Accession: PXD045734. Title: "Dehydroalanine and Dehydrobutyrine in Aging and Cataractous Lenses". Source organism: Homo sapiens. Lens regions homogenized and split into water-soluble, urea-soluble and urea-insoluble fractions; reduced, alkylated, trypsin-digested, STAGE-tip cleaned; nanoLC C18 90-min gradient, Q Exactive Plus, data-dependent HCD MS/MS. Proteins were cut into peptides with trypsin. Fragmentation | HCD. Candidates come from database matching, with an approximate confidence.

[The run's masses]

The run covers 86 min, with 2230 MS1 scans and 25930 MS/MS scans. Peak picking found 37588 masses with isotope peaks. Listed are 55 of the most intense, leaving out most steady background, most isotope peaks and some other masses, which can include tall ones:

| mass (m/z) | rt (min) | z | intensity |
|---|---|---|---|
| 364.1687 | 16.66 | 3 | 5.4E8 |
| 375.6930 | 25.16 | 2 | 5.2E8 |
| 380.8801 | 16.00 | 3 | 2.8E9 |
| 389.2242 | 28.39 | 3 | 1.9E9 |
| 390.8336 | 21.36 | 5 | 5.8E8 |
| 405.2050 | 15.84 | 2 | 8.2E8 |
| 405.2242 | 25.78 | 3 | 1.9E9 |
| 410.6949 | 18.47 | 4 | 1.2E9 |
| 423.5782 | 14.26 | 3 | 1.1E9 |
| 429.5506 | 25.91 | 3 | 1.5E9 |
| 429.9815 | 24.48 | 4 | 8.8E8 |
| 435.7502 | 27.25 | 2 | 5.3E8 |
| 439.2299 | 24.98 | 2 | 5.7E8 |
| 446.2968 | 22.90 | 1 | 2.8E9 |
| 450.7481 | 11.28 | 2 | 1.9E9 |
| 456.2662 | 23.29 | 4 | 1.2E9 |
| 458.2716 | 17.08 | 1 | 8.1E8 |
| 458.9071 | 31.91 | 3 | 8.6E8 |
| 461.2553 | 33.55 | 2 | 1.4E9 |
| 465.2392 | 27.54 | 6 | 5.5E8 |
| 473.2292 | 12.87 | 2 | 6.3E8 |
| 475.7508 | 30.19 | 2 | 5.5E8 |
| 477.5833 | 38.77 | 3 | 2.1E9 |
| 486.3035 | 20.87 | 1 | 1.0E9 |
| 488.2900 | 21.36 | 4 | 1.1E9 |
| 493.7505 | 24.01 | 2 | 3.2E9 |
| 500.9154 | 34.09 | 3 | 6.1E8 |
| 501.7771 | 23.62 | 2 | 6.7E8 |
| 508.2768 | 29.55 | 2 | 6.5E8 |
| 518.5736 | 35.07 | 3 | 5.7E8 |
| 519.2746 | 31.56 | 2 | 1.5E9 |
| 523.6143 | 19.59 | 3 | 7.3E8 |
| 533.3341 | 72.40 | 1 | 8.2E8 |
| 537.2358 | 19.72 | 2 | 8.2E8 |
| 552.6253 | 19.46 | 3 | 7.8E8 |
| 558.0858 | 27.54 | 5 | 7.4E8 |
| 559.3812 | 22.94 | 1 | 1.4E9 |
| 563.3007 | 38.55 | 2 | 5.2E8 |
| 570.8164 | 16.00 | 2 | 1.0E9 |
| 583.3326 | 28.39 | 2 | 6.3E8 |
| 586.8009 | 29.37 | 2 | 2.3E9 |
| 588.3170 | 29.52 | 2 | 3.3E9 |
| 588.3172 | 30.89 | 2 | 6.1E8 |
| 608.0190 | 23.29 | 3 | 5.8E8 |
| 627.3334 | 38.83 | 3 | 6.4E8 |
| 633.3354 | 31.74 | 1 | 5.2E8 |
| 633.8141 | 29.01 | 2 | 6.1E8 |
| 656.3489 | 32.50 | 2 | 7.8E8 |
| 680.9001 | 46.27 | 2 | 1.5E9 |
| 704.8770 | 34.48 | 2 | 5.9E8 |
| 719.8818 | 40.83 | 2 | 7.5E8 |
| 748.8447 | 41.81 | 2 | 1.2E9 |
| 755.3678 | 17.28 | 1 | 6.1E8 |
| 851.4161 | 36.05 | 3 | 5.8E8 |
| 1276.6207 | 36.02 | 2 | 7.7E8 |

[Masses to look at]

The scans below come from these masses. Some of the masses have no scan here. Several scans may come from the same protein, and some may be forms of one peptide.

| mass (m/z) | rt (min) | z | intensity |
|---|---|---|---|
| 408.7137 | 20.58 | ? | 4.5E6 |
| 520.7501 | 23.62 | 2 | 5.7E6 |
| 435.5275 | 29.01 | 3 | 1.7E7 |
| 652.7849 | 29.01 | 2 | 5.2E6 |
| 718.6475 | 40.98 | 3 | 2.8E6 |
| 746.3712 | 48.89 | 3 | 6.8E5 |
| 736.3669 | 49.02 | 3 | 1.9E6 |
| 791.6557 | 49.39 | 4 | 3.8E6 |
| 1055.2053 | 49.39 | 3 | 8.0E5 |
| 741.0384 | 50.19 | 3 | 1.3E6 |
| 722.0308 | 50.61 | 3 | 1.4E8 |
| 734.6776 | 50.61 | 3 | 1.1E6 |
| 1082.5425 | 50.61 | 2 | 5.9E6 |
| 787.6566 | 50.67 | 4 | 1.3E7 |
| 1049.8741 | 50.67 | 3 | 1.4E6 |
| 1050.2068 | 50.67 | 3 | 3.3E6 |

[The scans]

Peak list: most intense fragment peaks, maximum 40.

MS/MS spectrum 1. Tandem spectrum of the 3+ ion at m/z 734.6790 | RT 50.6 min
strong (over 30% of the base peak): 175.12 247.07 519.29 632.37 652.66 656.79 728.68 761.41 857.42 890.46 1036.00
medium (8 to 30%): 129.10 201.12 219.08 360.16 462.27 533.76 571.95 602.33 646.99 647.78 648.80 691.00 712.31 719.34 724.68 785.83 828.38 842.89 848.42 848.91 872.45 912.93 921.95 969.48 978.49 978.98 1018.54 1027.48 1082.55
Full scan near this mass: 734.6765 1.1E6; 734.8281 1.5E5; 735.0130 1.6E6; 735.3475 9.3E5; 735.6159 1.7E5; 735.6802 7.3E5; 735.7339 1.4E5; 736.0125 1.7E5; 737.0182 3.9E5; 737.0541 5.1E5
Sequence: MDLESQIESLKEELGSLSR, carrying a calcium ion in place of two protons (+37.947 Da) at an undetermined site
How sure: highly likely, 90%
Protein: Phakinin (BFSP2, Q13515)
Fragment assignments:
- 175.12: y1 +R
- 462.27: y4 +SLS
- 519.29: y5 +G
- 632.37: y6 +L
- 761.41: y7 +E
- 890.46: y8 +E
- 1018.54: y9 +K
- 857.42: y15(2+)
- 921.95: y16(2+) +E
- 978.49: y17(2+) +L
- 652.66: y17(3+)
- 1036.00: y18(2+) +D
- 691.00: y18(3+)
- 247.07: b2 +MD
- 360.16: b3 +L
- 656.79: b11(2+)
- 785.83: b13(2+) +EE
- 872.45: y8-H2O
- 848.42: y15-H2O(2+)
- 848.91: y15-NH3(2+)
- 912.93: y16-H2O(2+)
- 969.48: y17-H2O(2+)
- 1027.48: y18-NH3(2+)
- 647.78: b11-H2O(2+)
- 712.31: b12-H2O(2+)
- 219.08: a2
- 728.68: precursor-H2O(3+)
- 201.12: int SL

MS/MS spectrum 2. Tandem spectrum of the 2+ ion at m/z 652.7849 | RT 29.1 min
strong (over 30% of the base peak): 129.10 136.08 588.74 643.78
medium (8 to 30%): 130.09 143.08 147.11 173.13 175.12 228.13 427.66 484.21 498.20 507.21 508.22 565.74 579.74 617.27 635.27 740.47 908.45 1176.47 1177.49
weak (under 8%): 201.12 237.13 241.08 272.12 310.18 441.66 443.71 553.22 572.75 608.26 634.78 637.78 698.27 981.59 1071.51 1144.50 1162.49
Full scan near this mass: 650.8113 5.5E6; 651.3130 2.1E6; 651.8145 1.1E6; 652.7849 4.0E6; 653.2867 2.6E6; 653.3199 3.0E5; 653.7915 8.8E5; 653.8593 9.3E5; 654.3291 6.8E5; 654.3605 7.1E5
Sequence: AAEEEINSLYK with a calcium ion in place of two protons (+37.947 Da) (unlocalised)
How sure: highly likely, 90%
Protein: Phakinin (BFSP2, Q13515)
Fragment assignments:
- 147.11: y1 +K
- 310.18: y2 +Y
- 1162.49: y9
- 617.27: y10(2+) +A
- 143.08: b2 +AA
- 272.12: b3 +E
- 129.10: y1-H2O
- 130.09: y1-NH3
- 443.71: y7-H2O(2+)
- 508.22: y8-H2O(2+)
- 572.75: y9-H2O(2+)
- 643.78: precursor-H2O(2+)
- 136.08: imm Y

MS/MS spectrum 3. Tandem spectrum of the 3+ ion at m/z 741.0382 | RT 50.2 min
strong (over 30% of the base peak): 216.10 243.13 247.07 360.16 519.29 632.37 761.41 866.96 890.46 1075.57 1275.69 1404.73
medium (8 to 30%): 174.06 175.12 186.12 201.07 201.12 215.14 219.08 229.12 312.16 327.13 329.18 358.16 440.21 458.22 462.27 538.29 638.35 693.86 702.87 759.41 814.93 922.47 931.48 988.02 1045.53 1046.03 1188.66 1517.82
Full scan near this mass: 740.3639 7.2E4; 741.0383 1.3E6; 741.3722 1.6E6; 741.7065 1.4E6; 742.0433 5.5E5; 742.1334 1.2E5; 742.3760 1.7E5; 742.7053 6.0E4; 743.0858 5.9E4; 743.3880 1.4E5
Compared with scan 1, this peptide measures about 19.08 Da heavier. Recurring here: that scan's b2, b3, y1, y4, y5, y6, y7 and y8. Moved by the same mass, divided by the ion's charge: that scan's y15(2+) to 866.96, y16(2+) to 931.48, y17(2+) to 988.02, y18(2+) to 1045.53.
Sequence: MDLESQIESLK(cam)EELGSLSR
How sure: more likely than not, 75%
Protein: Phakinin (BFSP2, Q13515), if the peptide is right
Fragment assignments:
- 175.12: y1 +R
- 462.27: y4 +SLS
- 519.29: y5 +G
- 632.37: y6 +L
- 761.41: y7 +E
- 890.46: y8 +E
- 1075.57: y9 +K(cam)
- 538.29: y9(2+)
- 1188.66: y10 +L
- 1275.69: y11 +S
- 638.35: y11(2+)
- 1404.73: y12 +E
- 702.87: y12(2+)
- 1517.82: y13 +I
- 759.41: y13(2+)
- 866.96: y15(2+) +SQ
- 931.48: y16(2+) +E
- 988.02: y17(2+) +L
- 1045.53: y18(2+) +D
- 247.07: b2 +MD
- 360.16: b3 +L
- 693.86: y12-H2O(2+)
- 814.93: y14-NH3(2+)
- 922.47: y16-H2O(2+)
- 219.08: a2
- 201.12: int SL
- 215.14: int LE-CO
- 216.10: int SQ
- 229.12: int DL
- 243.13: int LE
- 329.18: int SQI
- 358.16: int DLE
- 458.22: int LESQ
- 1046.03: y18(2+) isotope

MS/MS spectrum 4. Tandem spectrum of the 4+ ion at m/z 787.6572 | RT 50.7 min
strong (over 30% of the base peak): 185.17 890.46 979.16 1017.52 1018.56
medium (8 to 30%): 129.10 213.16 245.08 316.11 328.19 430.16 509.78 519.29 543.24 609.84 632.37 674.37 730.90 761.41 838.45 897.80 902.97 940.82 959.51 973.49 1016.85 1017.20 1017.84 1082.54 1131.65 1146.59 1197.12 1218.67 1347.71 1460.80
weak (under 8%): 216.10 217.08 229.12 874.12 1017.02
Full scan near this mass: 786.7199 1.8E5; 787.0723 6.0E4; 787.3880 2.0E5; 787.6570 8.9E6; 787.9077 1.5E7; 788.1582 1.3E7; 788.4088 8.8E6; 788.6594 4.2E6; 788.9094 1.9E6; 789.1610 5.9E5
Against scan 1, the neutral mass is about 945.58 Da heavier. Recurring here: scan 1's y5, y6, y7, y8 and y9.
Sequence: VIDEANLTKMDLESQIESLKEELGSLSR
How sure: almost certain, 99%
Protein: Phakinin (BFSP2, Q13515)
Fragment assignments:
- 519.29: y5
- 632.37: y6 +L
- 761.41: y7 +E
- 890.46: y8 +E
- 1018.56: y9 +K
- 509.78: y9(2+)
- 1218.67: y11 +SL
- 609.84: y11(2+)
- 1347.71: y12 +E
- 674.37: y12(2+)
- 1460.80: y13 +I
- 730.90: y13(2+)
- 838.45: y15(2+) +SQ
- 902.97: y16(2+) +E
- 959.51: y17(2+) +L
- 1017.02: y18(2+) +D
- 1082.54: y19(2+) +M
- 1146.59: y20(2+) +K
- 1197.12: y21(2+) +T
- 874.12: y23(3+) +NL
- 897.80: y24(3+) +A
- 940.82: y25(3+) +E
- 979.16: y26(3+) +D
- 1016.85: y27(3+) +I
- 213.16: b2 +VI
- 328.19: b3 +D
- 185.17: a2
- 216.10: int SQ
- 217.08: int ES
- 229.12: int ID
- 245.08: int DE
- 316.11: int DEA
- 430.16: int DEAN

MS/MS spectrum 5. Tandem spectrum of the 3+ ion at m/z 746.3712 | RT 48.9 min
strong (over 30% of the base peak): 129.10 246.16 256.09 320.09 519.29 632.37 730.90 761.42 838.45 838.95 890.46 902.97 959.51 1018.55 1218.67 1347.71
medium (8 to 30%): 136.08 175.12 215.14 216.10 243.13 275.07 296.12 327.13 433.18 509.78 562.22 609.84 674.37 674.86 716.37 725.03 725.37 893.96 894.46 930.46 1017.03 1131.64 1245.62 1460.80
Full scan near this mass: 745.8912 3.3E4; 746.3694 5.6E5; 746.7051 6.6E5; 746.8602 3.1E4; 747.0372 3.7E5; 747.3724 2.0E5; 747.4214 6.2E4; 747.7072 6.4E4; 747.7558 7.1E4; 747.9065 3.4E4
Compared with scan 1, this peptide measures about 35.08 Da heavier. The peaks in common include scan 1's y1, y5, y6, y7, y8 and y9.
Sequence: (cam)-M(ox)DLESQIESLKEELGSLSR
How sure: highly likely, 85%
Protein: Phakinin (BFSP2, Q13515)
Fragment assignments:
- 175.12: y1 +R
- 519.29: y5
- 632.37: y6 +L
- 761.42: y7 +E
- 890.46: y8 +E
- 1018.55: y9 +K
- 509.78: y9(2+)
- 1131.64: y10 +L
- 1218.67: y11 +S
- 609.84: y11(2+)
- 1347.71: y12 +E
- 674.37: y12(2+)
- 1460.80: y13 +I
- 730.90: y13(2+)
- 838.45: y15(2+) +SQ
- 902.97: y16(2+) +E
- 959.51: y17(2+) +L
- 1017.03: y18(2+) +D
- 320.09: b2 +(cam)-M(ox)D
- 433.18: b3 +L
- 562.22: b4 +E
- 893.96: y16-H2O(2+)
- 894.46: y16-NH3(2+)
- 256.09: b2-CH4SO
- 215.14: int LE-CO
- 216.10: int SQ
- 243.13: int LE
- 838.95: y15(2+) isotope

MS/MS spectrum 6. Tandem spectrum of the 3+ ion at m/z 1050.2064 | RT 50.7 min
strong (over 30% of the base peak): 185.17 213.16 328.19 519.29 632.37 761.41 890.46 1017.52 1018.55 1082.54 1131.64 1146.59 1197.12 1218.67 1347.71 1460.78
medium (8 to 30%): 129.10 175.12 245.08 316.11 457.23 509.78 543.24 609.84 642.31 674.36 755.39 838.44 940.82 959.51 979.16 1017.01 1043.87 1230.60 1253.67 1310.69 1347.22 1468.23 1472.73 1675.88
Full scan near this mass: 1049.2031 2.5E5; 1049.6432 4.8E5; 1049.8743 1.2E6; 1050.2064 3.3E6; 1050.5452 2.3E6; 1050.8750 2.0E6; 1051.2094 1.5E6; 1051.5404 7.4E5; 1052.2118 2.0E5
Sequence: VIDEANLTKMDLESQIESLKEELGSLSR with an M+1 precursor
How sure: almost certain, 99%
Protein: Phakinin (BFSP2, Q13515)
Fragment assignments:
- 175.12: y1 +R
- 519.29: y5
- 632.37: y6 +L
- 761.41: y7 +E
- 890.46: y8 +E
- 1018.55: y9 +K
- 509.78: y9(2+)
- 1131.64: y10 +L
- 1218.67: y11 +S
- 609.84: y11(2+)
- 1347.71: y12 +E
- 674.36: y12(2+)
- 1675.88: y15 +SQI
- 838.44: y15(2+)
- 959.51: y17(2+) +LE
- 1082.54: y19(2+) +MD
- 1146.59: y20(2+) +K
- 1197.12: y21(2+) +T
- 1253.67: y22(2+) +L
- 1310.69: y23(2+) +N
- 940.82: y25(3+) +EA
- 1468.23: y26(2+) +D
- 979.16: y26(3+)
- 213.16: b2 +VI
- 328.19: b3 +D
- 457.23: b4 +E
- 642.31: b6 +AN
- 755.39: b7 +L
- 1230.60: b11
- 1472.73: b13 +LE
- 185.17: a2
- 1043.87: precursor-H2O(3+)
- 245.08: int DE
- 316.11: int DEA

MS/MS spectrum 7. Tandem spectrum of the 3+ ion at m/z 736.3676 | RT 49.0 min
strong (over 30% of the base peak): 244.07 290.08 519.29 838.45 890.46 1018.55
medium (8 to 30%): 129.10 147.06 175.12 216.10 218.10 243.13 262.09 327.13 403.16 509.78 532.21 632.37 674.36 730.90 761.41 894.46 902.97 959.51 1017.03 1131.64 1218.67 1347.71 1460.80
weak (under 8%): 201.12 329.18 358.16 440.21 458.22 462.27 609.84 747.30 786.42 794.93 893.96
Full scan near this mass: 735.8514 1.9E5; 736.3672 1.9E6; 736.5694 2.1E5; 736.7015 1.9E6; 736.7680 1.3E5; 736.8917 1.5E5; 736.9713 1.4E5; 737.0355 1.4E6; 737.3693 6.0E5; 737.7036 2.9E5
Compared with scan 1, the neutral mass is about 5.07 Da heavier. Shared peaks include that scan's y1, y4, y5, y6, y7, y8 and y9.
Sequence: (carb)-MDLESQIESLKEELGSLSR
How sure: highly likely, 85%
Protein: Phakinin (BFSP2, Q13515)
Fragment assignments:
- 175.12: y1 +R
- 462.27: y4 +SLS
- 519.29: y5 +G
- 632.37: y6 +L
- 761.41: y7 +E
- 890.46: y8 +E
- 1018.55: y9 +K
- 509.78: y9(2+)
- 1131.64: y10 +L
- 1218.67: y11 +S
- 609.84: y11(2+)
- 1347.71: y12 +E
- 674.36: y12(2+)
- 1460.80: y13 +I
- 730.90: y13(2+)
- 794.93: y14(2+) +Q
- 838.45: y15(2+) +S
- 902.97: y16(2+) +E
- 959.51: y17(2+) +L
- 1017.03: y18(2+) +D
- 290.08: b2 +(carb)-MD
- 403.16: b3 +L
- 532.21: b4 +E
- 747.30: b6 +SQ
- 786.42: y14-NH3(2+)
- 893.96: y16-H2O(2+)
- 894.46: y16-NH3(2+)
- 147.06: a1
- 262.09: a2
- 201.12: int SL
- 216.10: int SQ
- 243.13: int LE
- 329.18: int SQI
- 358.16: int DLE

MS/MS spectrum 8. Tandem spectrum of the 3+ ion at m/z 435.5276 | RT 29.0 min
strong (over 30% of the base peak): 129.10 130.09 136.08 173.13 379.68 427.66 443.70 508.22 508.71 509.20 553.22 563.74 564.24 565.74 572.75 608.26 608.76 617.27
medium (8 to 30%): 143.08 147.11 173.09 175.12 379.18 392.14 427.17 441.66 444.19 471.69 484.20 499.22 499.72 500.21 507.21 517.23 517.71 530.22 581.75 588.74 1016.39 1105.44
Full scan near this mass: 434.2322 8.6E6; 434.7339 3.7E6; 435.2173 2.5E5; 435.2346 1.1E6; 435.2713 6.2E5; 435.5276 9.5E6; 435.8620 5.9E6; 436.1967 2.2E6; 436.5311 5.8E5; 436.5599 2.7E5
Sequence: AAEEEINSLYK with a calcium ion in place of two protons (+37.947 Da); the site is not settled
How sure: about even, 40%
Protein: Phakinin (BFSP2, Q13515), if the peptide is right
Fragment assignments:
- 147.11: y1 +K
- 517.23: y8(2+)
- 581.75: y9(2+) +E
- 617.27: y10(2+) +A
- 143.08: b2 +AA
- 129.10: y1-H2O
- 130.09: y1-NH3
- 443.70: y7-H2O(2+)
- 444.19: y7-NH3(2+)
- 508.22: y8-H2O(2+)
- 572.75: y9-H2O(2+)
- 608.26: y10-H2O(2+)
- 608.76: y10-NH3(2+)
- 136.08: imm Y

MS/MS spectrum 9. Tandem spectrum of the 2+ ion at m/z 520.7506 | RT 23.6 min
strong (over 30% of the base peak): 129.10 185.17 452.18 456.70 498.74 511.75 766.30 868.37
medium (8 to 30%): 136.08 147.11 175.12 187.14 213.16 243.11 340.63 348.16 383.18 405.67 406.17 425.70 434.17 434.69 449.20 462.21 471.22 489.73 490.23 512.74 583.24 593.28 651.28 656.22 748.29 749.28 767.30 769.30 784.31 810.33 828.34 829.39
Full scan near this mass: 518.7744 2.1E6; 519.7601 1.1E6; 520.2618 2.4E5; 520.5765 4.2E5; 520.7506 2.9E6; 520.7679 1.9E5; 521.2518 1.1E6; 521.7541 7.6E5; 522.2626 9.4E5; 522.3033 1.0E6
Sequence: VIDEANLTK plus a calcium ion in place of two protons (+37.947 Da), site not determined
How sure: about even, 40%
Protein: Phakinin (BFSP2, Q13515), if the peptide is right
Fragment assignments:
- 147.11: y1 +K
- 828.34: y7
- 471.22: y8(2+) +I
- 213.16: b2 +VI
- 129.10: y1-H2O
- 348.16: y6-H2O(2+)
- 810.33: y7-H2O
- 405.67: y7-H2O(2+)
- 462.21: y8-H2O(2+)
- 185.17: a2
- 511.75: precursor-H2O(2+)

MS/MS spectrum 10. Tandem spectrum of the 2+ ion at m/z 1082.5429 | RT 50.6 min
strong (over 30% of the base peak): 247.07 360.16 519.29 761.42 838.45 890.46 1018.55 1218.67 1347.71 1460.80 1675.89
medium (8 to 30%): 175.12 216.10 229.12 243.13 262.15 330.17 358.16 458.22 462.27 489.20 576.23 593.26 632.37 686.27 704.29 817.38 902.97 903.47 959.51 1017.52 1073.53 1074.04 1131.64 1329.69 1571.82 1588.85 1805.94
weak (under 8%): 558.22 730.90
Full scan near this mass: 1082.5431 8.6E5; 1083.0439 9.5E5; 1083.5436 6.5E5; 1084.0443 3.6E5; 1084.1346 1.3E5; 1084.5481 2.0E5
Relative to scan 1, the neutral mass is about 37.94 Da lighter. Shared peaks include scan 1's b3, y1, y4, y5, y6, y7, y8 and y9. Shifted by that mass, divided by the ion's charge: scan 1's y15(2+) to 838.45, y16(2+) to 902.97, y17(2+) to 959.51.
Sequence: MDLESQIESLKEELGSLSR
How sure: almost certain, 99%
Protein: Phakinin (BFSP2, Q13515)
Fragment assignments:
- 175.12: y1 +R
- 262.15: y2 +S
- 462.27: y4 +SL
- 519.29: y5 +G
- 632.37: y6 +L
- 761.42: y7 +E
- 890.46: y8 +E
- 1018.55: y9 +K
- 1131.64: y10 +L
- 1218.67: y11 +S
- 1347.71: y12 +E
- 1460.80: y13 +I
- 730.90: y13(2+)
- 1588.85: y14 +Q
- 1675.89: y15 +S
- 838.45: y15(2+)
- 902.97: y16(2+) +E
- 959.51: y17(2+) +L
- 247.07: b2 +MD
- 360.16: b3 +L
- 489.20: b4 +E
- 576.23: b5 +S
- 704.29: b6 +Q
- 817.38: b7 +I
- 1329.69: y12-H2O
- 1571.82: y14-NH3
- 558.22: b5-H2O
- 1073.53: precursor-H2O(2+)
- 1074.04: precursor-NH3(2+)
- 216.10: int SQ
- 229.12: int DL
- 243.13: int LE
- 330.17: int LES
- 358.16: int DLE
- 458.22: int LESQ
- 903.47: y16(2+) isotope

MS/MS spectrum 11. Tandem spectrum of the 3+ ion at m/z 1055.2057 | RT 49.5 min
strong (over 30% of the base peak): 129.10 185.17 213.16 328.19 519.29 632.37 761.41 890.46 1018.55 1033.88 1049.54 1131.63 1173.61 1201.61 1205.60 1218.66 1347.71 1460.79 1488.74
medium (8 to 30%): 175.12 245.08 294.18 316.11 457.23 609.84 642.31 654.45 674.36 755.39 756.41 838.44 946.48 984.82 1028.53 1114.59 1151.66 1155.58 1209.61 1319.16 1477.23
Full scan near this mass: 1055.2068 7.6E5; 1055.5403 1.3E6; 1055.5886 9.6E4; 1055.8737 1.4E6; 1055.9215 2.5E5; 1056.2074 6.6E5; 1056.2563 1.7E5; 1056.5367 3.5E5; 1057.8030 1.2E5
Compared with scan 4, this peptide measures about 16.00 Da heavier. Recurring here: that scan's y8, y9, y11, y11(2+), y12, y12(2+), y13 and y15(2+).
Sequence: VIDEANLTKM(ox)DLESQIESLKEELGSLSR
How sure: almost certain, 99%
Protein: Phakinin (BFSP2, Q13515)
Fragment assignments:
- 175.12: y1 +R
- 519.29: y5
- 632.37: y6 +L
- 761.41: y7 +E
- 890.46: y8 +E
- 1018.55: y9 +K
- 1131.63: y10 +L
- 1218.66: y11 +S
- 609.84: y11(2+)
- 1347.71: y12 +E
- 674.36: y12(2+)
- 1460.79: y13 +I
- 838.44: y15(2+) +SQ
- 213.16: b2 +VI
- 328.19: b3 +D
- 457.23: b4 +E
- 642.31: b6 +AN
- 755.39: b7 +L
- 1488.74: b13
- 185.17: a2
- 1049.54: precursor-NH3(3+)
- 245.08: int DE
- 316.11: int DEA

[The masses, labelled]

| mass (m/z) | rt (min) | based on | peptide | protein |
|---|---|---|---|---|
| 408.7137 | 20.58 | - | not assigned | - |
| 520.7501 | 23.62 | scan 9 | VIDEANLTK plus a calcium ion in place of two protons (+37.947 Da), site not determined (only a guess) | BFSP2, if the peptide is right |
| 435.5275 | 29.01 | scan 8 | AAEEEINSLYK plus a calcium ion in place of two protons (+37.947 Da), site not determined (only a guess) | BFSP2, if the peptide is right |
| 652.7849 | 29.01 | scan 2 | AAEEEINSLYK + a calcium ion in place of two protons (+37.947 Da) (site open) | BFSP2 |
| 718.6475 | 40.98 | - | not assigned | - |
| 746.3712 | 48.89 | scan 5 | (cam)-M(ox)DLESQIESLKEELGSLSR | BFSP2 |
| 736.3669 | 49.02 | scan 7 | (carb)-MDLESQIESLKEELGSLSR | BFSP2 |
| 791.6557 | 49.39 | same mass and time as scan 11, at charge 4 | VIDEANLTKM(ox)DLESQIESLKEELGSLSR | BFSP2 |
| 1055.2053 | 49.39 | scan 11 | VIDEANLTKM(ox)DLESQIESLKEELGSLSR | BFSP2 |
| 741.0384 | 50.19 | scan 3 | MDLESQIESLK(cam)EELGSLSR (uncertain) | BFSP2, if the peptide is right |
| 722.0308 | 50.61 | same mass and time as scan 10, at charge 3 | MDLESQIESLKEELGSLSR | BFSP2 |
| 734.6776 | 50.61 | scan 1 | MDLESQIESLKEELGSLSR with a calcium ion in place of two protons (+37.947 Da) (unlocalised) | BFSP2 |
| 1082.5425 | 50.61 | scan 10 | MDLESQIESLKEELGSLSR | BFSP2 |
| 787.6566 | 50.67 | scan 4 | VIDEANLTKMDLESQIESLKEELGSLSR | BFSP2 |
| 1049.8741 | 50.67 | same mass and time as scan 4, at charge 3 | VIDEANLTKMDLESQIESLKEELGSLSR | BFSP2 |
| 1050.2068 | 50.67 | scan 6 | VIDEANLTKMDLESQIESLKEELGSLSR with an M+1 precursor | BFSP2 |

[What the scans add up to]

- Scans 1, 2, 4, 5, 6, 7, 10 and 11: 3 peptides of Phakinin (BFSP2, Q13515). These scans cover residues 201-239 of its 415 residues. Scans 3, 8 and 9 may belong here too.